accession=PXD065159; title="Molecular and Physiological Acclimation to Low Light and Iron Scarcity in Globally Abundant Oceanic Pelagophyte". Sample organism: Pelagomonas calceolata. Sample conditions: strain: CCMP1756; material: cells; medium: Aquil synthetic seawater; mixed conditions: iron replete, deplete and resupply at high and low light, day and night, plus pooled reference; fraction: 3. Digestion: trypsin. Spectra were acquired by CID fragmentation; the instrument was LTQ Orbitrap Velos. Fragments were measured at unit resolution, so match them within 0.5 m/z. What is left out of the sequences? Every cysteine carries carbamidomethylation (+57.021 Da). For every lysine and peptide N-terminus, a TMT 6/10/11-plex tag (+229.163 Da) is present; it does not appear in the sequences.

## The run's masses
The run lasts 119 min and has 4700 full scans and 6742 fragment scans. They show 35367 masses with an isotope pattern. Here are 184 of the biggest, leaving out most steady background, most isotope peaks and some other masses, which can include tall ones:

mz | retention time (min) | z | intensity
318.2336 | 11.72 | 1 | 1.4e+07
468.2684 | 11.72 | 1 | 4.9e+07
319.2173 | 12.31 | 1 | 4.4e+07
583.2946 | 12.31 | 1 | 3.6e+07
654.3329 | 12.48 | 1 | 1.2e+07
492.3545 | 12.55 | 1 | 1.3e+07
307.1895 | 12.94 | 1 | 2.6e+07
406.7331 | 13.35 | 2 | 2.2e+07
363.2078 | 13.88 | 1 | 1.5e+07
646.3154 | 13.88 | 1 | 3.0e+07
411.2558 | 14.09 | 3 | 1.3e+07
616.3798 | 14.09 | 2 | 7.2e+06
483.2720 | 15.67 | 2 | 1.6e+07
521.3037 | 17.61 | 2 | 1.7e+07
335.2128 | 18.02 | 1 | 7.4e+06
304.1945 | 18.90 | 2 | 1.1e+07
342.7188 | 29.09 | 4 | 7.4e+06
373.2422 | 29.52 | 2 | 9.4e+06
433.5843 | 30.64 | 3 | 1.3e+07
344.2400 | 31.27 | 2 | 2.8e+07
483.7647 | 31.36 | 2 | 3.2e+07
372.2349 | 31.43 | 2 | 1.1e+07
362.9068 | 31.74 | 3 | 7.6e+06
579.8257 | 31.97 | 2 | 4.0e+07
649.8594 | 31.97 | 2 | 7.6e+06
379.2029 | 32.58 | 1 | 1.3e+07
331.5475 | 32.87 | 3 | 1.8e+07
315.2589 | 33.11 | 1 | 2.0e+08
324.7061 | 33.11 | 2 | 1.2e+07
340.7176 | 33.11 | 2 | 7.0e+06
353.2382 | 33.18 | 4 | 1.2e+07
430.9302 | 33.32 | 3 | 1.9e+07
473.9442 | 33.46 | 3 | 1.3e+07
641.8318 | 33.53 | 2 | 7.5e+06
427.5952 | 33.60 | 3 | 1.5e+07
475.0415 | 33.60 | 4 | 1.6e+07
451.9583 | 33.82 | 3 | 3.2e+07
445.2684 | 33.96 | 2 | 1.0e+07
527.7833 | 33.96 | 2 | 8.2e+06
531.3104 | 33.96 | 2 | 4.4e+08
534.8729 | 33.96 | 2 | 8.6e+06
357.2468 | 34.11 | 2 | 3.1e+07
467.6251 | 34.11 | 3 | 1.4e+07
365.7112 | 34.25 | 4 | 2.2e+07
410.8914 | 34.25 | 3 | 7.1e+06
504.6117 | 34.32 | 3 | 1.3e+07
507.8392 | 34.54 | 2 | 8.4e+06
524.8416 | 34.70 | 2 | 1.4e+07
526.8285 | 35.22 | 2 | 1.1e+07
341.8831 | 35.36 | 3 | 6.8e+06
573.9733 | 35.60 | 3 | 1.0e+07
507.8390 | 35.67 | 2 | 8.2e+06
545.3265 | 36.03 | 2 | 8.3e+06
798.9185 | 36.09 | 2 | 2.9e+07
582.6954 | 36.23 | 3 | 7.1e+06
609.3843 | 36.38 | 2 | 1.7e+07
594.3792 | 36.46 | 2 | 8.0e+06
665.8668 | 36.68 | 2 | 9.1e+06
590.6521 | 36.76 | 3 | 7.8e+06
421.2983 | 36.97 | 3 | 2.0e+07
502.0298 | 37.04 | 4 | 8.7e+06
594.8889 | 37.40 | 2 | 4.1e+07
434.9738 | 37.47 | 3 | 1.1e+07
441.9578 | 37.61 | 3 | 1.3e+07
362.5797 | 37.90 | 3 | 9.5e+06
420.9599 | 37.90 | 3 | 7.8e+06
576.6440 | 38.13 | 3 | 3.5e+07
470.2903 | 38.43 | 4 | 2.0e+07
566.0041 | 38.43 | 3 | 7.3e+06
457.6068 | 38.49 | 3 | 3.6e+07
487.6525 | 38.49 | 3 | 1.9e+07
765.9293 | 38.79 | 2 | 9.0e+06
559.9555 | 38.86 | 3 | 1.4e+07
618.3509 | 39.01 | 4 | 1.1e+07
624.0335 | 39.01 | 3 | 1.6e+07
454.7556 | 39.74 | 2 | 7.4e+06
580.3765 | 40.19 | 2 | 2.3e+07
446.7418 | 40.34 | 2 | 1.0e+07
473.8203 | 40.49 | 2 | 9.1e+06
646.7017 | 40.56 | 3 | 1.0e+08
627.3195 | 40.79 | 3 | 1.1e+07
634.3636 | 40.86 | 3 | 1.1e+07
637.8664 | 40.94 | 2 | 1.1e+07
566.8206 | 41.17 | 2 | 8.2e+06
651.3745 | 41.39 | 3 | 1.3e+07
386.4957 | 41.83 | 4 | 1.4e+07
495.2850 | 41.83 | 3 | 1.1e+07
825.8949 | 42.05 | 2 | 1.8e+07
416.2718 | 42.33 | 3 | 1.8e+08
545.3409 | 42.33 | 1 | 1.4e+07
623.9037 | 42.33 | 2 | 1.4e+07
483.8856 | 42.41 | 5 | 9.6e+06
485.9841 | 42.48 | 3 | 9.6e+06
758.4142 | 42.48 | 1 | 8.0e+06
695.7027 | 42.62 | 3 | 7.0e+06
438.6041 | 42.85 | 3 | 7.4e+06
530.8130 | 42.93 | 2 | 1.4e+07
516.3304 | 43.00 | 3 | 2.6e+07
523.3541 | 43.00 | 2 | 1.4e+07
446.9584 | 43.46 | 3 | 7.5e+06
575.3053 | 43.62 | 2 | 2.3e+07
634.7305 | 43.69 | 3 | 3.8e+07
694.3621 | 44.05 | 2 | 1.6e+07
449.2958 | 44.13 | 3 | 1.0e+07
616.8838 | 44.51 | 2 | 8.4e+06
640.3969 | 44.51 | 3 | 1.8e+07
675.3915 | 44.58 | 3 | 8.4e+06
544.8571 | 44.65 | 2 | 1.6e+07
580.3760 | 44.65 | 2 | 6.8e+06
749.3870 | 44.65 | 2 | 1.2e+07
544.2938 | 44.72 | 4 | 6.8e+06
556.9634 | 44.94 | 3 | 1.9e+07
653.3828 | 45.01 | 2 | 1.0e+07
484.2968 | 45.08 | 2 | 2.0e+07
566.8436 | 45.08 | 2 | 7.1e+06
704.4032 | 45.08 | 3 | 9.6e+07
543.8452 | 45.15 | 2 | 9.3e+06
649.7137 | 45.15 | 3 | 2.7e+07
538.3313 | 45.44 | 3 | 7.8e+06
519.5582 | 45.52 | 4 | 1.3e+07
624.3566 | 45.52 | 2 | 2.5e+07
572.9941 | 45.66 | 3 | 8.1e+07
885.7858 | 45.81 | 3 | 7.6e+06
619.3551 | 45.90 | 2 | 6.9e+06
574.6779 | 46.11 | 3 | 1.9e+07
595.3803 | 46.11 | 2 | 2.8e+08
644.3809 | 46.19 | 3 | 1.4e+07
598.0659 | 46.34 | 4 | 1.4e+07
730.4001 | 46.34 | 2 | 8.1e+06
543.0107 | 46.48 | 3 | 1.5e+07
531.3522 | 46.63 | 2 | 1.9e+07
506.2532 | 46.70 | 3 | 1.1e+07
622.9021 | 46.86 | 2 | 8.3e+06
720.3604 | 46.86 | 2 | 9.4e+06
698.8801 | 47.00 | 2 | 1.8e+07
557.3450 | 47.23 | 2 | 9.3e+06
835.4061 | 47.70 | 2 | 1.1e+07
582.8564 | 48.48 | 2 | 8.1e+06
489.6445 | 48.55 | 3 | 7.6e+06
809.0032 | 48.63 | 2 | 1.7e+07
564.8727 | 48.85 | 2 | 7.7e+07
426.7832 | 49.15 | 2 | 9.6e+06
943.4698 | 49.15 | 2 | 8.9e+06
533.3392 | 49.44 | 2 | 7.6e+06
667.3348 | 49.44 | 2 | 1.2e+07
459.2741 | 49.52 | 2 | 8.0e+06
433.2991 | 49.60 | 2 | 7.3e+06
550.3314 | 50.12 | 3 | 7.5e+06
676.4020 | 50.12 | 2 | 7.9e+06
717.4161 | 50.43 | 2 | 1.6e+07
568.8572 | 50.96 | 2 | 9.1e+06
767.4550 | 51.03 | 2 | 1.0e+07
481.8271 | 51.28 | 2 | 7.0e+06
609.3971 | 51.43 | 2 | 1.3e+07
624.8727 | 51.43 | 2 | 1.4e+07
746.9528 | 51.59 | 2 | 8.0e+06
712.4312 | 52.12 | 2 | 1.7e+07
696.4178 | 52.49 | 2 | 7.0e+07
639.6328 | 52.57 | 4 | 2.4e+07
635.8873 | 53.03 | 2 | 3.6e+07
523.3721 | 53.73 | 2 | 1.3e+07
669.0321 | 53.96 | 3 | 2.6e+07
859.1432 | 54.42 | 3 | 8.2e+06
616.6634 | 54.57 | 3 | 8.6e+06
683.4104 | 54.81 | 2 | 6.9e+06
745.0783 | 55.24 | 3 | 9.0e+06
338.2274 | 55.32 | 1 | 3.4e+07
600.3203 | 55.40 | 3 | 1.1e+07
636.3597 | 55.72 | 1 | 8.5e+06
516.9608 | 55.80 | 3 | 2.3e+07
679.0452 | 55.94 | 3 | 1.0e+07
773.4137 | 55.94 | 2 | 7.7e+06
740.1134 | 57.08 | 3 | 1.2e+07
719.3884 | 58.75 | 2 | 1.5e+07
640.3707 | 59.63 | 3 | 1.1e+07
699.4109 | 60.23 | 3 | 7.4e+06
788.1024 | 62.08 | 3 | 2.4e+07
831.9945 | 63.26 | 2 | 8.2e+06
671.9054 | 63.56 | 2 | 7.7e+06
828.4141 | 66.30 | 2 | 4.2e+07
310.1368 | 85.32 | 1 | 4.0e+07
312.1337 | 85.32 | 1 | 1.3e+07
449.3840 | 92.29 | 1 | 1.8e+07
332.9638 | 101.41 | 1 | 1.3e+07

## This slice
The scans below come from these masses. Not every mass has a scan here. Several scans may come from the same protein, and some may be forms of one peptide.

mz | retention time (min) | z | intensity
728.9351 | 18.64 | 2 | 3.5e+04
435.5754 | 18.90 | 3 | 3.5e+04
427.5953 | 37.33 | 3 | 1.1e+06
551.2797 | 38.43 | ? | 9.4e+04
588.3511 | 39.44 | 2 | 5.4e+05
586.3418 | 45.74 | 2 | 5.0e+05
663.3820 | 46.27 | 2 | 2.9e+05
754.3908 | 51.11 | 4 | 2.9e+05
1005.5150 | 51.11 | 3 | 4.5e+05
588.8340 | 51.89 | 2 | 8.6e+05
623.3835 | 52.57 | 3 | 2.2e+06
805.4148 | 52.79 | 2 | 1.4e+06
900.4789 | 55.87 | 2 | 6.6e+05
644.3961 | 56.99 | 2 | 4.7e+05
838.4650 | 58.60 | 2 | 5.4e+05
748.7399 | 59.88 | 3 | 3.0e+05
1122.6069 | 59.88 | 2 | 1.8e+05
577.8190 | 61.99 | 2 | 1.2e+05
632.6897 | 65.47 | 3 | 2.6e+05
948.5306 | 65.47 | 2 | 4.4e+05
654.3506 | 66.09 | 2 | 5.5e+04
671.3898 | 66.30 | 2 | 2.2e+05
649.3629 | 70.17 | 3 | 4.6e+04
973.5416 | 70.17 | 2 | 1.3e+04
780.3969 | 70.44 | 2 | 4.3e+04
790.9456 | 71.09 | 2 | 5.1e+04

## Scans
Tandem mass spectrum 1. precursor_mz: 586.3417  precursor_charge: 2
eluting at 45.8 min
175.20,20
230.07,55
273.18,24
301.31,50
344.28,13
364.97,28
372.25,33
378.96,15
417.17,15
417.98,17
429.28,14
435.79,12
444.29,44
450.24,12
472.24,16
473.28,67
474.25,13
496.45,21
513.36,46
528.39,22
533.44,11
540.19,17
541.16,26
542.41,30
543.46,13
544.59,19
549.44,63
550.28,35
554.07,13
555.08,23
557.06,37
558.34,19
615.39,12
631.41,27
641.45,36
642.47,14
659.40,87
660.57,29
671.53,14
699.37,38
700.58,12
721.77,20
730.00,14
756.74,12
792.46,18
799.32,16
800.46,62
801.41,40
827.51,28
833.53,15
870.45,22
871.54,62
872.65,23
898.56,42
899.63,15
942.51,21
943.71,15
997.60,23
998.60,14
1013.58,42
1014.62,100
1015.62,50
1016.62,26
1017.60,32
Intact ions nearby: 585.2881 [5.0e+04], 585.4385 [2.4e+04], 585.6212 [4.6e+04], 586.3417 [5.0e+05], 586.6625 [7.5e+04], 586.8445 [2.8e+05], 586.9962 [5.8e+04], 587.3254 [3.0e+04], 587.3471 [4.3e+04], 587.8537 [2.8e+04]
Peak assignments:
m/z 175.20: y1
m/z 273.18: a1
m/z 301.31: b1
m/z 344.28: a2
m/z 372.25: b2
m/z 473.28: b3
m/z 474.25: b3 isotope
m/z 513.36: y5
m/z 631.41: a4
m/z 659.40: b4
m/z 660.57: b4 isotope
m/z 699.37: y6
m/z 800.46: y7
m/z 801.41: y7 isotope
m/z 827.51: b6
m/z 871.54: y8
m/z 872.65: y8 isotope
m/z 898.56: b7
m/z 899.63: b7 isotope
m/z 997.60: b8
m/z 998.60: b8 isotope
Top hit: AATWPAAVR
Match probability: 0.99
Source protein: Pyruvate carboxylase (PCAL00307_LOCUS7066, A0A7S3ZRU9)

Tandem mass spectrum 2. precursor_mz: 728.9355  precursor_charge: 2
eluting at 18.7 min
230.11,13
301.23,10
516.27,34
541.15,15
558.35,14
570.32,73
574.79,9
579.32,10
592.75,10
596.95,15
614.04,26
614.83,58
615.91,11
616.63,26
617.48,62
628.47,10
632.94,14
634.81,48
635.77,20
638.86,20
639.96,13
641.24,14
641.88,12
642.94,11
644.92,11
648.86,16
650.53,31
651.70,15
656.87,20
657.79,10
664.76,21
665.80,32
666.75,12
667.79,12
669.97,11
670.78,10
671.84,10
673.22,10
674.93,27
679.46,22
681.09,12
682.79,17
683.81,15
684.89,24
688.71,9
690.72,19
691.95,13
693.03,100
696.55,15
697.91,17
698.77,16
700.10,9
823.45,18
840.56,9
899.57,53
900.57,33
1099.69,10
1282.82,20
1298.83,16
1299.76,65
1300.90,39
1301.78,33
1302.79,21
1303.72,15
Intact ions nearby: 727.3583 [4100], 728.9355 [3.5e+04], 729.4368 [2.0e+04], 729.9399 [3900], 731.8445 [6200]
Peak assignments:
m/z 301.23: b1
m/z 558.35: b3
m/z 617.48: y4
m/z 823.45: b6-NH3
m/z 840.56: b6
m/z 899.57: y7
m/z 900.57: y7 isotope
Top hit: ATRPGQPSGK
Match probability: 0.35
Source protein: Tryptophan synthase (PECAL_1P18000, A0A8J2S8L1), if the peptide is right

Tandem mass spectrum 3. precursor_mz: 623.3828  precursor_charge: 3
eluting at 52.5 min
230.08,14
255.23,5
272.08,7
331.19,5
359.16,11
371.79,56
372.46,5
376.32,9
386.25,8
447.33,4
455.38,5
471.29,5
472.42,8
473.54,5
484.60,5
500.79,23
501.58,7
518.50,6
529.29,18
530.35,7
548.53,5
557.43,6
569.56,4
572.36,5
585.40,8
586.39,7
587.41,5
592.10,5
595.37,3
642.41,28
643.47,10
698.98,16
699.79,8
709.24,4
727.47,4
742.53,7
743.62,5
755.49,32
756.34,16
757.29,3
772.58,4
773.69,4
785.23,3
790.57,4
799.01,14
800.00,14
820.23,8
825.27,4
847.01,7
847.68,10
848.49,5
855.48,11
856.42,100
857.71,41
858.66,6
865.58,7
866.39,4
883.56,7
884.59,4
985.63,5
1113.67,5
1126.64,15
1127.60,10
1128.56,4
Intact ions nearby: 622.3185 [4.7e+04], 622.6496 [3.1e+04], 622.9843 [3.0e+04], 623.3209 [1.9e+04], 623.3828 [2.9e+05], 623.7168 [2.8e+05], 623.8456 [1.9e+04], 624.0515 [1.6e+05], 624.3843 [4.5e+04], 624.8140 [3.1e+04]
Peak assignments:
m/z 272.08: y2
m/z 331.19: a1
m/z 359.16: b1
m/z 371.79: y4^2+
m/z 472.42: b2
m/z 529.29: b3
m/z 530.35: b3 isotope
m/z 557.43: y7^2+
m/z 642.41: b4
m/z 643.47: b4 isotope
m/z 698.98: y10^2+
m/z 727.47: a5
m/z 742.53: y4
m/z 755.49: b5 or y11^2+
m/z 799.01: b10^2+
m/z 847.68: b11^2+
m/z 857.71: y5
m/z 858.66: y5 isotope
m/z 865.58: b6-H2O
m/z 866.39: b6-H2O isotope
m/z 883.56: b6
m/z 884.59: b6 isotope
m/z 985.63: y6
m/z 1113.67: y7
m/z 1126.64: b8
m/z 1127.60: b8 isotope
Top hit: ELGLIQQDIKPR
Match probability: 0.99
Source protein: Pyruvate carboxylase (PCAL00307_LOCUS7066, A0A7S3ZRU9)

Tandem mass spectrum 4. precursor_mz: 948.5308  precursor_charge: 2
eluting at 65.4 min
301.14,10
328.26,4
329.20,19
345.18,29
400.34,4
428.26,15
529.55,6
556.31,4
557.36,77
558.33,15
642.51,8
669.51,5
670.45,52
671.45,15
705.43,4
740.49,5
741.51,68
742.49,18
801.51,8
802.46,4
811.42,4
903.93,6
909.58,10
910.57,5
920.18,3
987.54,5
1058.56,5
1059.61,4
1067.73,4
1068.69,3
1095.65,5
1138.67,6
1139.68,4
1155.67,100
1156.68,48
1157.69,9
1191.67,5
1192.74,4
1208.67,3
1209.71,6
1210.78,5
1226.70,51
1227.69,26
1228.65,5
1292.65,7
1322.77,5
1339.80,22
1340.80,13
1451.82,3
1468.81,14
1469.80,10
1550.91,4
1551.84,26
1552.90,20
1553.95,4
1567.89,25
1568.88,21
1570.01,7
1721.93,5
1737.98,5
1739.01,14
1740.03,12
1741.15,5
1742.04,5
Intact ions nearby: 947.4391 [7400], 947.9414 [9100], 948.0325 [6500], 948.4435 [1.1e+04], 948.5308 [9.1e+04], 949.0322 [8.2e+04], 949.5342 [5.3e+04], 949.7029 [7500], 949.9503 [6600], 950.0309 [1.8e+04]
Peak assignments:
m/z 301.14: a1
m/z 328.26: y3-NH3
m/z 329.20: b1
m/z 345.18: y3
m/z 400.34: a2
m/z 428.26: b2
m/z 556.31: y5-H2O
m/z 557.36: b3
m/z 558.33: b3 isotope
m/z 642.51: a4
m/z 669.51: y6-H2O
m/z 670.45: b4
m/z 671.45: b4 isotope
m/z 741.51: b5
m/z 742.49: b5 isotope
m/z 801.51: y7
m/z 802.46: y7 isotope
m/z 909.58: b7
m/z 910.57: b7 isotope
m/z 987.54: y8
m/z 1058.56: y9
m/z 1059.61: y9 isotope
m/z 1067.73: a8
m/z 1095.65: b8
m/z 1138.67: y10-NH3
m/z 1139.68: y10-NH3 isotope
m/z 1155.67: y10
m/z 1156.68: y10 isotope
m/z 1191.67: b9-H2O
m/z 1208.67: y11-H2O
m/z 1209.71: b9
m/z 1210.78: b9 isotope
m/z 1226.70: y11
m/z 1227.69: y11 isotope
m/z 1322.77: b10
m/z 1339.80: y12
m/z 1340.80: y12 isotope
m/z 1451.82: y13-NH3
m/z 1468.81: y13
m/z 1469.80: y13 isotope
m/z 1550.91: y14-NH3
m/z 1551.84: b12
m/z 1552.90: b12 isotope
m/z 1567.89: y14
m/z 1568.88: y14 isotope
m/z 1721.93: b14
Top hit: VVEIAPAWNLNDGLR
Match probability: 0.99
Source protein: Pyruvate carboxylase (PCAL00307_LOCUS7066, A0A7S3ZRU9)

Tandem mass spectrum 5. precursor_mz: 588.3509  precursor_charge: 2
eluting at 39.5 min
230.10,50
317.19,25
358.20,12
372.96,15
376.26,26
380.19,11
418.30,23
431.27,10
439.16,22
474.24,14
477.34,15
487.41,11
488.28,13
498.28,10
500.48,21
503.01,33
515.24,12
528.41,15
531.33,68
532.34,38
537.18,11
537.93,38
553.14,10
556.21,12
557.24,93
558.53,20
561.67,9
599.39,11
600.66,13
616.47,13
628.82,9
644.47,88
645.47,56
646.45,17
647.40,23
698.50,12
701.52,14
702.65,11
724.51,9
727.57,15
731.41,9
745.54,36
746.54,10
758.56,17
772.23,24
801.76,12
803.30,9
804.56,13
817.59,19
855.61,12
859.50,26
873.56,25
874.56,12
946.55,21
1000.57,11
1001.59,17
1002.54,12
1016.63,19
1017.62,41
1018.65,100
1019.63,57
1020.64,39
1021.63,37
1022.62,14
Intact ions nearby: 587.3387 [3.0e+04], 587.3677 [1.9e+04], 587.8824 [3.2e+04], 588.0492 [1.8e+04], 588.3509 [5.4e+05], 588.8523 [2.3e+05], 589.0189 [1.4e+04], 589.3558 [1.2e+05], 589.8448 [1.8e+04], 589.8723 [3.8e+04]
Peak assignments:
m/z 317.19: b1
m/z 418.30: b2
m/z 431.27: y3
m/z 531.33: b3
m/z 532.34: y4
m/z 616.47: a4
m/z 644.47: b4
m/z 727.57: b5-H2O
m/z 745.54: b5
m/z 746.54: b5 isotope
m/z 758.56: y6
m/z 855.61: b6-H2O
m/z 859.50: y7
m/z 873.56: b6
m/z 874.56: b6 isotope
m/z 1001.59: b7
m/z 1002.54: b7 isotope
Top hit: STLLTQQR
Match probability: 0.99
Source protein: Uncharacterized protein (PECAL_5P24050, A0A8J2SV68)

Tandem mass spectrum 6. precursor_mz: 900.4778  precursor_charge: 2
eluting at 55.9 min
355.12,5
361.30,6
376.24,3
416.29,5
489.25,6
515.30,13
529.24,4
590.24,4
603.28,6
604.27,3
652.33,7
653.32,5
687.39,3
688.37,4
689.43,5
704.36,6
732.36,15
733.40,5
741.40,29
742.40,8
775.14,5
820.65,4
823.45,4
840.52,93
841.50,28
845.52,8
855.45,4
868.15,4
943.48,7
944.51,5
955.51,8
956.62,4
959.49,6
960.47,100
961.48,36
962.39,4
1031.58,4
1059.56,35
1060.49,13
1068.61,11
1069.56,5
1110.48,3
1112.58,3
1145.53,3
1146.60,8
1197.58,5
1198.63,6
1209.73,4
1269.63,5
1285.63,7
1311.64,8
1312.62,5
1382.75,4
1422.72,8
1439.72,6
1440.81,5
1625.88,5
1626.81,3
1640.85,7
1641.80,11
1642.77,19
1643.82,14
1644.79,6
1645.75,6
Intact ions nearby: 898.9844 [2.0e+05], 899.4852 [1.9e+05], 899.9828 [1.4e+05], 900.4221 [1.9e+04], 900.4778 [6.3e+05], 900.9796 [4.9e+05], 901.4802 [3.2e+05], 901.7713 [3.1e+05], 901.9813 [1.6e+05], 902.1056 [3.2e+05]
Peak assignments:
m/z 361.30: b1
m/z 489.25: b2
m/z 515.30: y4
m/z 603.28: b3
m/z 704.36: a4
m/z 732.36: b4
m/z 733.40: b4 isotope
m/z 741.40: y6
m/z 742.40: y6 isotope
m/z 823.45: y7-NH3
m/z 840.52: y7
m/z 841.50: y7 isotope
m/z 845.52: b5
m/z 943.48: b6-NH3
m/z 944.51: b6-NH3 isotope
m/z 955.51: y8
m/z 956.62: y8 isotope
m/z 960.47: b6
m/z 961.48: b6 isotope
m/z 1031.58: a7
m/z 1059.56: b7
m/z 1060.49: b7 isotope
m/z 1068.61: y9
m/z 1069.56: y9 isotope
m/z 1197.58: y10
m/z 1285.63: b9
m/z 1311.64: y11
m/z 1312.62: y11 isotope
m/z 1422.72: y12-NH3
m/z 1439.72: y12
m/z 1440.81: y12 isotope
m/z 1625.88: b12
m/z 1626.81: b12 isotope
Top hit: MQNELDVPEQIVR
Match probability: 0.99
Source protein: VWFA domain-containing protein (PECAL_4P01800, A0A8J2X018)

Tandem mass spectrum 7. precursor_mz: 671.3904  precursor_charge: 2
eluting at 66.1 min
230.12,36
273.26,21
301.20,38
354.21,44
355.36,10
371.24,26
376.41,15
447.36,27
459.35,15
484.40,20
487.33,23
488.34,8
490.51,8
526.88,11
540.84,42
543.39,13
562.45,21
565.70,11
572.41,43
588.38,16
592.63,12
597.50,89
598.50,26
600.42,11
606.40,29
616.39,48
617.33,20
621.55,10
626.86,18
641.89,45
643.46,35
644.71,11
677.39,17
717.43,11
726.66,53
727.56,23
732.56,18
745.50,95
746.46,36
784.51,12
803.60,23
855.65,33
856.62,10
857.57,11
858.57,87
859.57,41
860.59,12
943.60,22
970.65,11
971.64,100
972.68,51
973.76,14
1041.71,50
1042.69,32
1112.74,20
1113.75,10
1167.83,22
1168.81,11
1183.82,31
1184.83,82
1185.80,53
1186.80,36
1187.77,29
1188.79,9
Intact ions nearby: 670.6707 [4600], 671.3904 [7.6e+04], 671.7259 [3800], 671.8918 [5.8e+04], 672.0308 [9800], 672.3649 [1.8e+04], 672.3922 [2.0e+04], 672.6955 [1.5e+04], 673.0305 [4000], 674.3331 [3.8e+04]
Peak assignments:
m/z 273.26: a1
m/z 301.20: b1
m/z 371.24: y3
m/z 459.35: a2
m/z 484.40: y4
m/z 487.33: b2
m/z 488.34: b2 isotope
m/z 588.38: a3
m/z 597.50: y5
m/z 616.39: b3
m/z 617.33: b3 isotope
m/z 726.66: y6
m/z 727.56: y6 isotope
m/z 745.50: b4
m/z 746.46: b4 isotope
m/z 855.65: y7
m/z 856.62: y7 isotope
m/z 858.57: b5
m/z 859.57: b5 isotope
m/z 943.60: a6
m/z 971.64: b6
m/z 972.68: b6 isotope
m/z 1041.71: y8
m/z 1042.69: y8 isotope
m/z 1167.83: b8
m/z 1168.81: b8 isotope
Top hit: AWEELLPVR
Match probability: 0.99
Source protein: Uncharacterized protein (PECAL_5P24050, A0A8J2SV68)

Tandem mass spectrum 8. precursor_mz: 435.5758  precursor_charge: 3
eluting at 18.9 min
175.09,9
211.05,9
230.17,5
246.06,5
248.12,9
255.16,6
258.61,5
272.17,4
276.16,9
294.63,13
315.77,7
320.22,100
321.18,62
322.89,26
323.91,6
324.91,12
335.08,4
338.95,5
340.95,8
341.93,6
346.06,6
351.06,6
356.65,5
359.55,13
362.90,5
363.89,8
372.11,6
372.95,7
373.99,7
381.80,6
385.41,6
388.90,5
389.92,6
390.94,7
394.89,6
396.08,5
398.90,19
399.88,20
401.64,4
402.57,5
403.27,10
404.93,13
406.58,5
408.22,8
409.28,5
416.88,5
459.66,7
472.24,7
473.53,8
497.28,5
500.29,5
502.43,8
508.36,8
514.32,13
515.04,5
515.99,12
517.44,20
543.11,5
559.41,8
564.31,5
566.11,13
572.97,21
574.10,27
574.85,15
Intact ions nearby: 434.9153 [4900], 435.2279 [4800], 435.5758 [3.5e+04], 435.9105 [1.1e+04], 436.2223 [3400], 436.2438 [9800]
Peak assignments:
m/z 175.09: y1
m/z 272.17: y2
m/z 294.63: b3^2+
m/z 472.24: y4
m/z 517.44: b8^2+
m/z 559.41: y5
m/z 566.11: b9^2+
Top hit: SRDASSISPR
Match probability: 0.98
Source protein: USP domain-containing protein (PCAL00307_LOCUS21084, A0A7S4A6W2)

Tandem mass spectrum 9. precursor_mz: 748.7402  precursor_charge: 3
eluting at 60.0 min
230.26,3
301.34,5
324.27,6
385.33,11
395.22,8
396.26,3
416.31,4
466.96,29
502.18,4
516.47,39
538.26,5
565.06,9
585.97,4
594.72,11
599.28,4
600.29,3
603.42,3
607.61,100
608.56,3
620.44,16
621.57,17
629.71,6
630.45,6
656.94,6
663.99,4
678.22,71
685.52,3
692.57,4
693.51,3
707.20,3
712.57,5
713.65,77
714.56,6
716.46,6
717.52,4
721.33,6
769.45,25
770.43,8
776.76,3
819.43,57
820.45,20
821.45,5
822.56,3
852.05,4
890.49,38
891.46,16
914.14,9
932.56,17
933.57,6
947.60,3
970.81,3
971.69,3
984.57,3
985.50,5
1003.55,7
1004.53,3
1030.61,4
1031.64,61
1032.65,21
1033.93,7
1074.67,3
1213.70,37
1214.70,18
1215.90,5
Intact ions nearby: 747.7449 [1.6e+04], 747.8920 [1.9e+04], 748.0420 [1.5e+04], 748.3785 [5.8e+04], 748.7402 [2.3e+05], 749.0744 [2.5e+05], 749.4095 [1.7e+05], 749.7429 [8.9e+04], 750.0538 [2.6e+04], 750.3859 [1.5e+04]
Peak assignments:
m/z 301.34: b1
m/z 385.33: b7^2+
m/z 466.96: b8^2+
m/z 516.47: b9^2+
m/z 565.06: b10^2+
m/z 603.42: y5-H2O
m/z 607.61: y11^2+
m/z 621.57: b11^2+
m/z 656.94: y12^2+
m/z 678.22: b12^2+
m/z 712.57: b6
m/z 713.65: b13^2+
m/z 769.45: b7
m/z 770.43: b7 isotope
m/z 819.43: y7
m/z 820.45: y7 isotope
m/z 890.49: y8
m/z 891.46: y8 isotope
m/z 932.56: b8
m/z 933.57: b8 isotope
m/z 985.50: y9-H2O
m/z 1003.55: y9
m/z 1004.53: y9 isotope
m/z 1031.64: b9
m/z 1032.65: b9 isotope
m/z 1213.70: y11
m/z 1214.70: y11 isotope
Top hit: APGGSLGYVPLIAPTTTDER
Match probability: 0.99
Source protein: Tryptophan synthase (PECAL_1P18000, A0A8J2S8L1)

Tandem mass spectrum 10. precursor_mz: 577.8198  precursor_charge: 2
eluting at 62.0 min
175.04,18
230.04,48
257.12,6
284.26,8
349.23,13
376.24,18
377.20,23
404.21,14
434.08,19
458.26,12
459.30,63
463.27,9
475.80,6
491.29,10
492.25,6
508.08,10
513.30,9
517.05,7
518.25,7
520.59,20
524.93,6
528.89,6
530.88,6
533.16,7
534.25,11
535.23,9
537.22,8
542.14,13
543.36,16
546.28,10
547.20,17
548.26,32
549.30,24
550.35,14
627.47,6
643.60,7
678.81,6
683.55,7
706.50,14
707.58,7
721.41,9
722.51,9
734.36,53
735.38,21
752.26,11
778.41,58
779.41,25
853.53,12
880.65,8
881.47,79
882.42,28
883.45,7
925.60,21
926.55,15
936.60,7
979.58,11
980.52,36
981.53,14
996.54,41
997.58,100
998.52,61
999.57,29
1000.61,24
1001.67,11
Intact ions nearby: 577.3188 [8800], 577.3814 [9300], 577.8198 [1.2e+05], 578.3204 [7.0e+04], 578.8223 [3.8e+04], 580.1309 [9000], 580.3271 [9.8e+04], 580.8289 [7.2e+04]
Peak assignments:
m/z 175.04: y1
m/z 257.12: y2-NH3
m/z 349.23: a1
m/z 377.20: b1
m/z 404.21: y3-NH3
m/z 463.27: a3
m/z 491.29: b3
m/z 548.26: b4
m/z 721.41: y6
m/z 734.36: b5
m/z 735.38: b5 isotope
m/z 778.41: y7
m/z 779.41: y7 isotope
m/z 881.47: b6
m/z 882.42: b6 isotope
m/z 980.52: b7
m/z 981.53: b7 isotope
Top hit: FGGGWFVR
Match probability: 0.95
Source protein: Uncharacterized protein (PECAL_5P24050, A0A8J2SV68)

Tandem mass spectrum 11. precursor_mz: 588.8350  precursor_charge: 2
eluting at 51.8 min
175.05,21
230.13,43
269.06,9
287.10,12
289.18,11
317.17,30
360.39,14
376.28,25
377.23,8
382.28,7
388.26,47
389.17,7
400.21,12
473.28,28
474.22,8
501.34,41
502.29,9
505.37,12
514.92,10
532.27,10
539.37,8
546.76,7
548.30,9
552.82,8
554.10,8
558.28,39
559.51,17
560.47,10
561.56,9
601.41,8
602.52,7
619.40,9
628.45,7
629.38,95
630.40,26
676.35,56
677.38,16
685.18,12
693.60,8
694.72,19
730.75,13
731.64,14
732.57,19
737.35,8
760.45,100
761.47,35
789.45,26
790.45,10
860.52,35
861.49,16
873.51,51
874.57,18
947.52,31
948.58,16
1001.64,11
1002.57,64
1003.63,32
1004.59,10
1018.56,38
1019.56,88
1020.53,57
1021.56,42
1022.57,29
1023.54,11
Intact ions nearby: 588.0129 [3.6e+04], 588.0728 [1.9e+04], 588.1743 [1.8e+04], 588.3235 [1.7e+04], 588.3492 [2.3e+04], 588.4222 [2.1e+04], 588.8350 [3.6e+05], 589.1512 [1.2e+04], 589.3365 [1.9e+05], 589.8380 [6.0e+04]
Peak assignments:
m/z 175.05: y1
m/z 287.10: y2-NH3
m/z 289.18: a1
m/z 317.17: b1
m/z 360.39: a2
m/z 388.26: b2
m/z 389.17: b2 isotope
m/z 400.21: y3-NH3
m/z 473.28: a3
m/z 501.34: b3
m/z 502.29: b3 isotope
m/z 548.30: y4
m/z 558.28: b4
m/z 601.41: a5 or y5-H2O
m/z 619.40: y5
m/z 629.38: b5
m/z 630.40: b5 isotope
m/z 676.35: y6
m/z 677.38: y6 isotope
m/z 760.45: b6
m/z 761.47: b6 isotope
m/z 789.45: y7
m/z 790.45: y7 isotope
m/z 860.52: y8
m/z 861.49: y8 isotope
m/z 873.51: b7
m/z 874.57: b7 isotope
m/z 1002.57: b8
m/z 1003.63: b8 isotope
Top hit: SAIGAMLER
Match probability: 0.99
Source protein: Dynein intermediate chain (PECAL_2P23190, A0A8J2WWZ9)

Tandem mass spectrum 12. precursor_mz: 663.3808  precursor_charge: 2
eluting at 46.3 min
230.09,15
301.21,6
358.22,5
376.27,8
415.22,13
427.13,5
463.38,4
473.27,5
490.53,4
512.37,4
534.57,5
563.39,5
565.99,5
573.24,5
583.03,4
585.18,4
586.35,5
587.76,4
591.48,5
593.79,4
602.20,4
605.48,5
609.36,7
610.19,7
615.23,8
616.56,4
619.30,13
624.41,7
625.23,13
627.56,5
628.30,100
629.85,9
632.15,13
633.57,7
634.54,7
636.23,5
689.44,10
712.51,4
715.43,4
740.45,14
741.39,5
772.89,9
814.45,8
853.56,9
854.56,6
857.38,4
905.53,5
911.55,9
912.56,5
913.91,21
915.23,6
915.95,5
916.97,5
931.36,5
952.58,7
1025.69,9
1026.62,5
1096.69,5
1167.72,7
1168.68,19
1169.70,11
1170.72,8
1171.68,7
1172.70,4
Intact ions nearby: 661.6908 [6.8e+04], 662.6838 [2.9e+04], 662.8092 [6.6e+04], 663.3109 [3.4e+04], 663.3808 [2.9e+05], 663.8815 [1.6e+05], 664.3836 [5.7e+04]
Peak assignments:
m/z 301.21: b1
m/z 358.22: b2
m/z 415.22: b3
m/z 473.27: y5
m/z 512.37: b4
m/z 586.35: y6
m/z 591.48: b5-H2O
m/z 609.36: b5
m/z 740.45: b6
m/z 741.39: b6 isotope
m/z 814.45: y8
m/z 853.56: b7
m/z 854.56: b7 isotope
m/z 911.55: y9
m/z 912.56: y9 isotope
m/z 952.58: b8
m/z 1025.69: y11
m/z 1026.62: y11 isotope
Top hit: AGGPPMLVGAAR
Match probability: 0.90
Source protein: Uncharacterized protein (PECAL_3P04030, A0A8J2SD98)

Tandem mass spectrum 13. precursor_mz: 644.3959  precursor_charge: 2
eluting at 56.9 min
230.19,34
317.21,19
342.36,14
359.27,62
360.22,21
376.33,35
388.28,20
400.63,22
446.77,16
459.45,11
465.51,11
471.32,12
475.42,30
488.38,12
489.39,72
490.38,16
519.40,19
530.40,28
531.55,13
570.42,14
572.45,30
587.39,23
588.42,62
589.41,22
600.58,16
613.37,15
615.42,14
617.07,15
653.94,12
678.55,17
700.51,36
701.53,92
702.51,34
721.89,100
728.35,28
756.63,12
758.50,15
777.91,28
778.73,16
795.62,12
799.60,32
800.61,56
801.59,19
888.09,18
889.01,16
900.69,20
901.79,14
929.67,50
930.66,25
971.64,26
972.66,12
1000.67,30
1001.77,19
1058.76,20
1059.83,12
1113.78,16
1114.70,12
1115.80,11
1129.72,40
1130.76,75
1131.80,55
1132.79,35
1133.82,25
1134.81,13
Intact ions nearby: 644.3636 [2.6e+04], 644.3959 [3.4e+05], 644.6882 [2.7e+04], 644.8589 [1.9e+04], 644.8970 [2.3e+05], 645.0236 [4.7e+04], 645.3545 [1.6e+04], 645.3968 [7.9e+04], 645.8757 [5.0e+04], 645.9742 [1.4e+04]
Peak assignments:
m/z 317.21: b1
m/z 359.27: y3
m/z 360.22: y3 isotope
m/z 388.28: b2
m/z 471.32: b3-H2O or y4-NH3
m/z 488.38: y4
m/z 489.39: b3
m/z 490.38: b3 isotope
m/z 570.42: b4-H2O or y5-NH3
m/z 587.39: y5
m/z 588.42: b4
m/z 589.41: b4 isotope
m/z 700.51: y6
m/z 701.53: b5
m/z 702.51: b5 isotope
m/z 799.60: y7
m/z 800.61: b6
m/z 801.59: b6 isotope
m/z 900.69: y8
m/z 901.79: y8 isotope
m/z 929.67: b7
m/z 930.66: b7 isotope
m/z 971.64: y9
m/z 972.66: y9 isotope
m/z 1000.67: b8
m/z 1001.77: b8 isotope
m/z 1113.78: b9
m/z 1114.70: b9 isotope
Top hit: SATVLVEALR
Match probability: 0.99
Source protein: Pyruvate carboxylase (PCAL00307_LOCUS7066, A0A7S3ZRU9)

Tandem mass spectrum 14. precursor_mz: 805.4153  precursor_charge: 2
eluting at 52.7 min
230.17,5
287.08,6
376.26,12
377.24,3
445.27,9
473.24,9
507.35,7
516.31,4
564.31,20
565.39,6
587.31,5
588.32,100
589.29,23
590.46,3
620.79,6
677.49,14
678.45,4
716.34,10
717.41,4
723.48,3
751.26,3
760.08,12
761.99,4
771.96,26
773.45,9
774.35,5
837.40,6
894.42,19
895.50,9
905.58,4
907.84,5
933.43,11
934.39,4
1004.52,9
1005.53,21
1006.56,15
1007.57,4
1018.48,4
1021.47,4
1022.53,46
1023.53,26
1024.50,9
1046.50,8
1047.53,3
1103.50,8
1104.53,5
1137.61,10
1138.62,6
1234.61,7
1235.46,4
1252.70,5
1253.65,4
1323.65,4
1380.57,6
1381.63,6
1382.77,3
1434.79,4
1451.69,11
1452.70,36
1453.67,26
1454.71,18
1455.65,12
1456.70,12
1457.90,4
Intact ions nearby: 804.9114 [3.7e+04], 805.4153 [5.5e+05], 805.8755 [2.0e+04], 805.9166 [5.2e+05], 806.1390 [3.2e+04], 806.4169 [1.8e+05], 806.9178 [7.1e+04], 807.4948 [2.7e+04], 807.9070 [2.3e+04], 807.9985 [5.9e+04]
Peak assignments:
m/z 287.08: b1
m/z 376.26: y1
m/z 377.24: y1 isotope
m/z 445.27: a2
m/z 473.24: b2
m/z 507.35: y2
m/z 564.31: y3
m/z 565.39: y3 isotope
m/z 588.32: b3
m/z 589.29: b3 isotope
m/z 677.49: y4
m/z 678.45: y4 isotope
m/z 716.34: b4
m/z 717.41: b4 isotope
m/z 773.45: b5
m/z 774.35: b5 isotope
m/z 837.40: y5
m/z 894.42: y6
m/z 895.50: y6 isotope
m/z 933.43: b6
m/z 934.39: b6 isotope
m/z 1004.52: y7-H2O
m/z 1005.53: y7-NH3
m/z 1006.56: y7-NH3 isotope
m/z 1018.48: a7
m/z 1022.53: y7
m/z 1023.53: y7 isotope
m/z 1046.50: b7
m/z 1047.53: b7 isotope
m/z 1103.50: b8
m/z 1104.53: b8 isotope
m/z 1137.61: y8
m/z 1138.62: y8 isotope
m/z 1234.61: b9
m/z 1235.46: b9 isotope
m/z 1323.65: y9
Top hit: GWDQGCLGMK
Match probability: 0.99
Source protein: peptidylprolyl isomerase (PCAL00307_LOCUS8936, A0A7S3ZTI6)

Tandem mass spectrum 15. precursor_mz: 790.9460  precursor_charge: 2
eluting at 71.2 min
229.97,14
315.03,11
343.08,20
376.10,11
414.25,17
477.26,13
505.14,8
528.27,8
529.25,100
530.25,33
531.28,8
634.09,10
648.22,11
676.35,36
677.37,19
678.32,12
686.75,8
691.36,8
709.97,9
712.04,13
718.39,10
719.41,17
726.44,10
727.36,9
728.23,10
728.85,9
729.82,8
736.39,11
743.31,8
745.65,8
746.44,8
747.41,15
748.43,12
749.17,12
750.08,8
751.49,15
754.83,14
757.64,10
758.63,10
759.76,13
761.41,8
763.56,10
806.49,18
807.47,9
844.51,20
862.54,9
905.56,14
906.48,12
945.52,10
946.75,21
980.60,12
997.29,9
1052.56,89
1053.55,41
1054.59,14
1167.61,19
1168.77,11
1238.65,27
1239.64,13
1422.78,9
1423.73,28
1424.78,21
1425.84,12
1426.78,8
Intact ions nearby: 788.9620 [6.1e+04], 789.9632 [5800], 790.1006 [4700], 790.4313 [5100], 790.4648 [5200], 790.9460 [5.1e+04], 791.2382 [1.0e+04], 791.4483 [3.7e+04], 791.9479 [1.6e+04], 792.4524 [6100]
Peak assignments:
m/z 414.25: b2
m/z 505.14: y5
m/z 529.25: b3
m/z 530.25: b3 isotope
m/z 676.35: b4
m/z 677.37: b4 isotope
m/z 719.41: y7
m/z 747.41: a5
m/z 806.49: y8
m/z 807.47: y8 isotope
m/z 844.51: b6-H2O
m/z 862.54: b6
m/z 905.56: y9
m/z 945.52: b7-H2O
m/z 1052.56: y10
m/z 1053.55: y10 isotope
m/z 1167.61: y11
m/z 1168.77: y11 isotope
m/z 1238.65: y12
m/z 1239.64: y12 isotope
Top hit: LADFVSTLSAATR
Match probability: 0.99
Source protein: Tryptophan synthase (PECAL_1P18000, A0A8J2S8L1)

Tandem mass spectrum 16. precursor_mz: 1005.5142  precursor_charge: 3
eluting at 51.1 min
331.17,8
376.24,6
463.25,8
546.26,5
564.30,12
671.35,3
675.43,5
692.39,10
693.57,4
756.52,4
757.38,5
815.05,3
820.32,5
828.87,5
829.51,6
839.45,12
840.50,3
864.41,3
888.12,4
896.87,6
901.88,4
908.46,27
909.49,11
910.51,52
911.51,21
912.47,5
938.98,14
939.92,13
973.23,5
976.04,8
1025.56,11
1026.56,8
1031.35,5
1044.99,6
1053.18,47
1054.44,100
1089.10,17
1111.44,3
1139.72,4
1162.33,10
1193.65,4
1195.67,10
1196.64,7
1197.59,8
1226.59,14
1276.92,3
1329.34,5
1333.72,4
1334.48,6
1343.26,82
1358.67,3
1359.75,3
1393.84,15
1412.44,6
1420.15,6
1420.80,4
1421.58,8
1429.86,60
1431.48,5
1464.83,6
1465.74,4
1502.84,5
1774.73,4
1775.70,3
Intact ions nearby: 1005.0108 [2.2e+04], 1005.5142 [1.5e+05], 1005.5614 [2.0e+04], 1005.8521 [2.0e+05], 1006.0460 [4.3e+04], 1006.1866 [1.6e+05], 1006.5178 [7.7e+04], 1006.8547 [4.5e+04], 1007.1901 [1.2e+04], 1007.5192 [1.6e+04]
Peak assignments:
m/z 331.17: b1
m/z 376.24: y1
m/z 463.25: y2
m/z 546.26: y3-H2O
m/z 564.30: y3
m/z 675.43: y4-NH3
m/z 692.39: y4
m/z 693.57: y4 isotope
m/z 828.87: b11^2+
m/z 839.45: y5
m/z 840.50: y5 isotope
m/z 908.46: b6
m/z 909.49: b6 isotope
m/z 910.51: y6
m/z 911.51: y6 isotope
m/z 938.98: b13^2+
m/z 1025.56: y7
m/z 1026.56: y7 isotope
m/z 1053.18: b15^2+
m/z 1054.44: y15^2+
m/z 1111.44: y16^2+
m/z 1162.33: b17^2+
m/z 1195.67: y9
m/z 1196.64: y9 isotope
m/z 1226.59: b18^2+
m/z 1333.72: y20-H2O^2+
m/z 1358.67: y10
m/z 1359.75: y10 isotope
m/z 1502.84: y12
Top hit: TPTTYDKSCGSYGIDAFQTSK
Match probability: 0.99
Source protein: DUF305 domain-containing protein (PECAL_6P08780, A0A8J2SZT5)

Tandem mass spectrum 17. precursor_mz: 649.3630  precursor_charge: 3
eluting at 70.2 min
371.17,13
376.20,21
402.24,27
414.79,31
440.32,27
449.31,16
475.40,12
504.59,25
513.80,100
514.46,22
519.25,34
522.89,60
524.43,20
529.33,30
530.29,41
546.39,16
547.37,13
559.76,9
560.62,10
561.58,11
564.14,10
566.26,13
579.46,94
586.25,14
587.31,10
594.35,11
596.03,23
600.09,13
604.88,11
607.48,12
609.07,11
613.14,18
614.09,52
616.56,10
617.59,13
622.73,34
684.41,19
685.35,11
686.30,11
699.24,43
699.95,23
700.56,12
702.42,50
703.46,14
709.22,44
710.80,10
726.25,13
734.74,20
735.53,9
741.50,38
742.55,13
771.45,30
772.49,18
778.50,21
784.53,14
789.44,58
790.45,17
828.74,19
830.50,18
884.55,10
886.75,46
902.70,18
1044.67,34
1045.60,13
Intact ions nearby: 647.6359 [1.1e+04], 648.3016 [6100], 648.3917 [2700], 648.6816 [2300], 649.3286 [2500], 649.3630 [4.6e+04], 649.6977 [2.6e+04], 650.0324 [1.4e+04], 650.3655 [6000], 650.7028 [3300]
Peak assignments:
m/z 402.24: y3
m/z 513.80: b8-H2O^2+
m/z 522.89: b8^2+
m/z 529.33: b3
m/z 530.29: y4
m/z 559.76: y10^2+
m/z 579.46: b9^2+
m/z 614.09: b10-H2O^2+
m/z 622.73: b10^2+
m/z 684.41: y6-H2O
m/z 702.42: y6
m/z 703.46: y6 isotope
m/z 709.22: b12^2+ or y13^2+
m/z 741.50: b5
m/z 742.55: b5 isotope
m/z 771.45: y7-H2O
m/z 772.49: y7-H2O isotope
m/z 789.44: y7
m/z 790.45: y7 isotope
m/z 886.75: b15^2+
m/z 1044.67: b8
m/z 1045.60: b8 isotope
Top hit: LADVLSSELSATQNLR
Match probability: 0.99
Source protein: Uncharacterized protein (PECAL_5P23050, A0A8J2T112)

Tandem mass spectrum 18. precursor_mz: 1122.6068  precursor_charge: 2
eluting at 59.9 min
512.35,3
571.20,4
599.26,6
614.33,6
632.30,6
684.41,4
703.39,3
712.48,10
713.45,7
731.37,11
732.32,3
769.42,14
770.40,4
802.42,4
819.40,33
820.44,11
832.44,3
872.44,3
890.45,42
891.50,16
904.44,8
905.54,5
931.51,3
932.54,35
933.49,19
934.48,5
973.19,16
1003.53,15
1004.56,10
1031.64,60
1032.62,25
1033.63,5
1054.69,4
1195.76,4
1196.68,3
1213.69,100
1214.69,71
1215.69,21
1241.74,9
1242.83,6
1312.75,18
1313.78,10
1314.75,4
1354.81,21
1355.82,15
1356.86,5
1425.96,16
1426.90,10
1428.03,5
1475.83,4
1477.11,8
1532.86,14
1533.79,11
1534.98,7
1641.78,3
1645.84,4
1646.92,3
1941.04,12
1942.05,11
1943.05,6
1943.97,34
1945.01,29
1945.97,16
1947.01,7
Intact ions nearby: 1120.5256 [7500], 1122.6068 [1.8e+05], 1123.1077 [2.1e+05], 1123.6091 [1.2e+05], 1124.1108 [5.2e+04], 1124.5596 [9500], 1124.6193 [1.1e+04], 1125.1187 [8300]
The same neutral mass as scan 9, at another charge and at about the same time. The peaks in common include scan 9's b6, b7, b8, b9, y7, y8, y9 and y11.
Peak assignments:
m/z 512.35: b4
m/z 599.26: b5
m/z 684.41: a6
m/z 712.48: b6
m/z 769.42: b7
m/z 770.40: b7 isotope
m/z 802.42: y7-NH3
m/z 819.40: y7
m/z 820.44: y7 isotope
m/z 872.44: y8-H2O
m/z 890.45: y8
m/z 891.50: y8 isotope
m/z 904.44: a8
m/z 932.54: b8
m/z 933.49: b8 isotope
m/z 1003.53: y9
m/z 1004.56: y9 isotope
m/z 1031.64: b9
m/z 1032.62: b9 isotope
m/z 1195.76: y11-H2O
m/z 1213.69: y11
m/z 1214.69: y11 isotope
m/z 1241.74: b11
m/z 1242.83: b11 isotope
m/z 1312.75: y12
m/z 1313.78: y12 isotope
m/z 1354.81: b12
m/z 1355.82: b12 isotope
m/z 1425.96: b13
m/z 1426.90: b13 isotope
m/z 1475.83: y13
m/z 1532.86: y14
m/z 1533.79: y14 isotope
m/z 1645.84: y15
m/z 1646.92: y15 isotope
m/z 1941.04: b18
m/z 1942.05: b18 isotope
m/z 1943.97: y19
m/z 1945.01: y19 isotope
Top hit: APGGSLGYVPLIAPTTTDER
Match probability: 0.99
Source protein: Tryptophan synthase (PECAL_1P18000, A0A8J2S8L1)

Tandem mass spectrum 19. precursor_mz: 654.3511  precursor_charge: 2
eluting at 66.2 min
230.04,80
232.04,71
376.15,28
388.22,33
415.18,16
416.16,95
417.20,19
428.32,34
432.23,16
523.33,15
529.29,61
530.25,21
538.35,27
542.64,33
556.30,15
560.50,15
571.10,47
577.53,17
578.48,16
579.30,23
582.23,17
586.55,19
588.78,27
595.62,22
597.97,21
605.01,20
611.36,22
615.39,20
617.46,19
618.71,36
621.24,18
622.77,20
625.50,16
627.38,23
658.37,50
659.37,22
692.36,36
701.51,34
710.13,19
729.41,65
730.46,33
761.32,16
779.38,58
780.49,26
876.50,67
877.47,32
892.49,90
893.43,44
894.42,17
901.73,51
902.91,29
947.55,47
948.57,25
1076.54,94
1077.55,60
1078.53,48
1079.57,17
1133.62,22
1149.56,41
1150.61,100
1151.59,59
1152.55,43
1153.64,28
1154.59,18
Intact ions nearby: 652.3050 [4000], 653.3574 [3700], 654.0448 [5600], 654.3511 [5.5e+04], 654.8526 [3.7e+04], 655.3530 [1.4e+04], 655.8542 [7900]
Peak assignments:
m/z 232.04: y2
m/z 388.22: a1
m/z 415.18: y4-NH3
m/z 416.16: b1
m/z 417.20: b1 isotope
m/z 432.23: y4
m/z 529.29: b2
m/z 530.25: b2 isotope
m/z 579.30: y5
m/z 658.37: b3
m/z 659.37: b3 isotope
m/z 729.41: b4
m/z 730.46: b4 isotope
m/z 761.32: y7-H2O
m/z 779.38: y7
m/z 780.49: y7 isotope
m/z 876.50: b5
m/z 877.47: b5 isotope
m/z 892.49: y8
m/z 893.43: y8 isotope
m/z 947.55: b6
m/z 948.57: b6 isotope
m/z 1076.54: b7
m/z 1077.55: b7 isotope
m/z 1133.62: b8
Top hit: WLEAFAEGR
Match probability: 0.99
Source protein: USP domain-containing protein (PCAL00307_LOCUS21084, A0A7S4A6W2)

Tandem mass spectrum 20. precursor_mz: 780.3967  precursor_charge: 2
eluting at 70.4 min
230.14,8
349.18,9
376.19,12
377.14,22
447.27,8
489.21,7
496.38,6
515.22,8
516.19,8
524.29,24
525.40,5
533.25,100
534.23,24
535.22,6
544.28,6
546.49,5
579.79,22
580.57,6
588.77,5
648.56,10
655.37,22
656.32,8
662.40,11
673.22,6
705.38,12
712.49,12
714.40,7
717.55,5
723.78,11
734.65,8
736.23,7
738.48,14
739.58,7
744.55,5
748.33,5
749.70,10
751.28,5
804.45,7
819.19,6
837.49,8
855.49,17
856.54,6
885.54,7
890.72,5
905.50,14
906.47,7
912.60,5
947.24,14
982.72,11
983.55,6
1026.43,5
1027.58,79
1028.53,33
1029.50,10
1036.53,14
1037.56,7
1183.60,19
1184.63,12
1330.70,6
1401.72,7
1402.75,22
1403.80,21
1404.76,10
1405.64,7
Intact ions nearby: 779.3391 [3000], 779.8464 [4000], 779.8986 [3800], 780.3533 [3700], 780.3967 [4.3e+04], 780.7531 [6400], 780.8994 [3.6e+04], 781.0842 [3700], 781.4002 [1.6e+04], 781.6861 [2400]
Peak assignments:
m/z 349.18: a1
m/z 377.14: b1
m/z 496.38: a2
m/z 515.22: y4-H2O
m/z 524.29: b2
m/z 525.40: b2 isotope
m/z 533.25: y4
m/z 534.23: y4 isotope
m/z 655.37: b3
m/z 656.32: b3 isotope
m/z 705.38: y6
m/z 738.48: b4-H2O
m/z 739.58: b4-H2O isotope
m/z 804.45: y7
m/z 837.49: b5-H2O
m/z 855.49: b5
m/z 856.54: b5 isotope
m/z 905.50: y8
m/z 906.47: y8 isotope
m/z 912.60: b6
m/z 1027.58: b7
m/z 1028.53: b7 isotope
m/z 1036.53: y9
m/z 1037.56: y9 isotope
m/z 1183.60: y10
m/z 1184.63: y10 isotope
Top hit: FFMTVGDWTAR
Match probability: 0.99
Source protein: Dynein intermediate chain (PECAL_2P23190, A0A8J2WWZ9)

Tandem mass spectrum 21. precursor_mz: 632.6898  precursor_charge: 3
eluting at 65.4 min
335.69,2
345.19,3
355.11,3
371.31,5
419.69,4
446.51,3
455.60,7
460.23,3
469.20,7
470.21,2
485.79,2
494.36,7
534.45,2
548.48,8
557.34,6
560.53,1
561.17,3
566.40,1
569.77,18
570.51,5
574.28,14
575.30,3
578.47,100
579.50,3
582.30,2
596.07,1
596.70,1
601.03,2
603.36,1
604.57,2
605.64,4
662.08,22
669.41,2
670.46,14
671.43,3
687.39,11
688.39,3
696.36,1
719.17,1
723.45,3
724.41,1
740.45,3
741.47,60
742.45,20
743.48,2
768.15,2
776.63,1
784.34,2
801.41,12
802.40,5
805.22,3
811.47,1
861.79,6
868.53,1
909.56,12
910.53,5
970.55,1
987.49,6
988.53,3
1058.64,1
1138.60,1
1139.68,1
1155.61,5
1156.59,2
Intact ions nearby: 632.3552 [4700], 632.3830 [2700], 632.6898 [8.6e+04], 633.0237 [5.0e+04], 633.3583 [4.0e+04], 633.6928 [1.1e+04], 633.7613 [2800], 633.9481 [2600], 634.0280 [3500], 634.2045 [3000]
Same neutral mass as scan 4, at another charge and at about the same time. Recurring here: scan 4's b3, b5, b7, y3, y7, y8 and y10.
Peak assignments:
m/z 345.19: y3
m/z 460.23: y4
m/z 494.36: y8^2+
m/z 548.48: b8^2+
m/z 557.34: b3
m/z 569.77: y10-NH3^2+ or y10-H2O^2+
m/z 574.28: y5
m/z 575.30: y5 isotope
m/z 578.47: y10^2+
m/z 662.08: b10^2+
m/z 670.46: b4 or y12^2+
m/z 687.39: y6
m/z 688.39: y6 isotope
m/z 723.45: b5-H2O
m/z 724.41: b5-H2O isotope
m/z 741.47: b5
m/z 742.45: b5 isotope
m/z 801.41: y7
m/z 802.40: y7 isotope
m/z 909.56: b7
m/z 910.53: b7 isotope
m/z 987.49: y8
m/z 988.53: y8 isotope
m/z 1155.61: y10
m/z 1156.59: y10 isotope
Top hit: VVEIAPAWNLNDGLR
Match probability: 0.99
Source protein: Pyruvate carboxylase (PCAL00307_LOCUS7066, A0A7S3ZRU9)

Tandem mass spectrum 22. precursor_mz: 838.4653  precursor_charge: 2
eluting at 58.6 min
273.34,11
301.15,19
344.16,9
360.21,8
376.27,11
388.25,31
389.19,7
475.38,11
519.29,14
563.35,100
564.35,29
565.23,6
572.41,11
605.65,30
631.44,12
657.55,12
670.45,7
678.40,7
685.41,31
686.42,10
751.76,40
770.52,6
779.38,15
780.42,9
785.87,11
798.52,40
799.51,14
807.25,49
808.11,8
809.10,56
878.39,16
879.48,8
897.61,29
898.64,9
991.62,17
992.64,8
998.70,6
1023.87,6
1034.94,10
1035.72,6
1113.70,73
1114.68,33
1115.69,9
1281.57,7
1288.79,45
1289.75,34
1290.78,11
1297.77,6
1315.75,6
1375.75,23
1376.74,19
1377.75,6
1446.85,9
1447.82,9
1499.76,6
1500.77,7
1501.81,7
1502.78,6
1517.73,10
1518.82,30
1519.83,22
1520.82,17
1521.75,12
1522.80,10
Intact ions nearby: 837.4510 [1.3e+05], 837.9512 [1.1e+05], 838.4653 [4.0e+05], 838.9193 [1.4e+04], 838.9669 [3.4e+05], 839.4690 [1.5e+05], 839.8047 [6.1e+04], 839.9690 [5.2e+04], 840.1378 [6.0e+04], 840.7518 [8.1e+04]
Peak assignments:
m/z 273.34: a1
m/z 301.15: b1
m/z 344.16: y2-NH3
m/z 360.21: a2
m/z 388.25: b2
m/z 389.19: b2 isotope
m/z 563.35: y4
m/z 564.35: y4 isotope
m/z 572.41: b4
m/z 678.40: y5
m/z 685.41: b5
m/z 686.42: b5 isotope
m/z 770.52: a6
m/z 779.38: y6
m/z 780.42: y6 isotope
m/z 798.52: b6
m/z 799.51: b6 isotope
m/z 878.39: y7
m/z 879.48: y7 isotope
m/z 897.61: b7
m/z 898.64: b7 isotope
m/z 991.62: y8
m/z 992.64: y8 isotope
m/z 998.70: b8
m/z 1113.70: b9
m/z 1114.68: b9 isotope
m/z 1288.79: y11
m/z 1289.75: y11 isotope
m/z 1297.77: b11-H2O
m/z 1315.75: b11
m/z 1375.75: y12
m/z 1376.74: y12 isotope
m/z 1501.81: b12
m/z 1502.78: b12 isotope
Top hit: ASPSLLVTDTTWR
Match probability: 0.99
Source protein: Pyruvate carboxylase (PCAL00307_LOCUS7066, A0A7S3ZRU9)

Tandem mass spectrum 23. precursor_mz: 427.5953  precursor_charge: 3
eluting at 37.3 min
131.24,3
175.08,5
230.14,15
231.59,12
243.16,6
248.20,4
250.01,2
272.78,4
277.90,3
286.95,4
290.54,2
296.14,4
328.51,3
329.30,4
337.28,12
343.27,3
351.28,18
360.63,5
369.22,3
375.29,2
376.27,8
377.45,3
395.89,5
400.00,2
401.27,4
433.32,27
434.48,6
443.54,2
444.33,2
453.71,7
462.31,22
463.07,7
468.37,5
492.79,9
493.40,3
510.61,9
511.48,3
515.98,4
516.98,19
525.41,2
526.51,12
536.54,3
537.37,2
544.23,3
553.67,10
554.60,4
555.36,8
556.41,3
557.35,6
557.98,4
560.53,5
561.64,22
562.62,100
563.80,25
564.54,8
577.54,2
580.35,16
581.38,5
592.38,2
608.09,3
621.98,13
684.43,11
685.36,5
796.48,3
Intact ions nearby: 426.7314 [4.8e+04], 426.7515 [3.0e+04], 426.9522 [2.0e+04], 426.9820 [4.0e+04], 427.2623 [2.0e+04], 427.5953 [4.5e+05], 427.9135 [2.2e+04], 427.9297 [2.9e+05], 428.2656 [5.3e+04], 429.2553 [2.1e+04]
Peak assignments:
m/z 329.30: b1
m/z 351.28: b4^2+
m/z 376.27: y1
m/z 433.32: y2
m/z 434.48: y2 isotope
m/z 562.62: y3-H2O
m/z 563.80: y3-H2O isotope
m/z 580.35: y3
m/z 581.38: y3 isotope
m/z 684.43: b4-NH3
m/z 685.36: b4-NH3 isotope
m/z 796.48: y5
Top hit: VRSEFGK
Match probability: 0.99
Source protein: Dynein intermediate chain (PECAL_2P23190, A0A8J2WWZ9)

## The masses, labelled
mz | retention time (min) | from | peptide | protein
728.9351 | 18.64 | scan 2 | ATRPGQPSGK (only a guess) | Tryptophan synthase (A0A8J2S8L1), if the peptide is right
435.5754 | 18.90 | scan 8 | SRDASSISPR | USP domain-containing protein (A0A7S4A6W2)
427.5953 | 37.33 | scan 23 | VRSEFGK | Dynein intermediate chain (A0A8J2WWZ9)
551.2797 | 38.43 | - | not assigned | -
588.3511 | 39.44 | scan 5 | STLLTQQR | Uncharacterized protein (A0A8J2SV68)
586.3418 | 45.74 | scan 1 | AATWPAAVR | Pyruvate carboxylase (A0A7S3ZRU9)
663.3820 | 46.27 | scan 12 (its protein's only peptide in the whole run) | AGGPPMLVGAAR | Uncharacterized protein (A0A8J2SD98) (rests on one peptide)
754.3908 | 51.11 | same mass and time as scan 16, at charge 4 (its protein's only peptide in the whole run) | TPTTYDKSCGSYGIDAFQTSK | DUF305 domain-containing protein (A0A8J2SZT5) (rests on one peptide)
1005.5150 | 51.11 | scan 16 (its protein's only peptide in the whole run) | TPTTYDKSCGSYGIDAFQTSK | DUF305 domain-containing protein (A0A8J2SZT5) (rests on one peptide)
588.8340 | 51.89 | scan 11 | SAIGAMLER | Dynein intermediate chain (A0A8J2WWZ9)
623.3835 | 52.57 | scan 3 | ELGLIQQDIKPR | Pyruvate carboxylase (A0A7S3ZRU9)
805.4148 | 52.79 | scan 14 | GWDQGCLGMK | peptidylprolyl isomerase (A0A7S3ZTI6)
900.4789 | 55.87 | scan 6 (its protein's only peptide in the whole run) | MQNELDVPEQIVR | VWFA domain-containing protein (A0A8J2X018) (rests on one peptide)
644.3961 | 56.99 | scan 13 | SATVLVEALR | Pyruvate carboxylase (A0A7S3ZRU9)
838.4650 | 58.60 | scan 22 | ASPSLLVTDTTWR | Pyruvate carboxylase (A0A7S3ZRU9)
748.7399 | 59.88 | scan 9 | APGGSLGYVPLIAPTTTDER | Tryptophan synthase (A0A8J2S8L1)
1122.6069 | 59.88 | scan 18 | APGGSLGYVPLIAPTTTDER | Tryptophan synthase (A0A8J2S8L1)
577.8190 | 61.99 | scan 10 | FGGGWFVR | Uncharacterized protein (A0A8J2SV68)
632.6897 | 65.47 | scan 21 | VVEIAPAWNLNDGLR | Pyruvate carboxylase (A0A7S3ZRU9)
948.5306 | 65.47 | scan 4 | VVEIAPAWNLNDGLR | Pyruvate carboxylase (A0A7S3ZRU9)
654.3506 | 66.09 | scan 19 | WLEAFAEGR | USP domain-containing protein (A0A7S4A6W2)
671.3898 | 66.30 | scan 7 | AWEELLPVR | Uncharacterized protein (A0A8J2SV68)
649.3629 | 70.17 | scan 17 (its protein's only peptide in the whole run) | LADVLSSELSATQNLR | Uncharacterized protein (A0A8J2T112) (rests on one peptide)
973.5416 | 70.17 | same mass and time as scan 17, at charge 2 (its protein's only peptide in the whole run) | LADVLSSELSATQNLR | Uncharacterized protein (A0A8J2T112) (rests on one peptide)
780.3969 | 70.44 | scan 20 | FFMTVGDWTAR | Dynein intermediate chain (A0A8J2WWZ9)
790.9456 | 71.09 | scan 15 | LADFVSTLSAATR | Tryptophan synthase (A0A8J2S8L1)

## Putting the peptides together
- Scans 1, 3, 4, 13, 21 and 22: 5 peptides of Pyruvate carboxylase (PCAL00307_LOCUS7066, A0A7S3ZRU9). These scans cover residues 290-304, 376-387, 449-457, 591-603 and 782-791 of its 1219 residues.
- Scans 5, 7 and 10: 3 peptides of Uncharacterized protein (PECAL_5P24050, A0A8J2SV68). These scans cover residues 124-140 and 207-214 of its 360 residues.
- Scans 8 and 19: 2 peptides of USP domain-containing protein (PCAL00307_LOCUS21084, A0A7S4A6W2). These scans cover residues 1522-1531 and 2224-2232 of its 2310 residues.
- Scans 9, 15 and 18: 2 peptides of Tryptophan synthase (PECAL_1P18000, A0A8J2S8L1). These scans cover residues 189-208 and 306-318 of its 753 residues. Scan 2 may belong here too.
- Scans 11, 20 and 23: 3 peptides of Dynein intermediate chain (PECAL_2P23190, A0A8J2WWZ9). These scans cover residues 10-16, 381-391 and 496-504 of its 573 residues.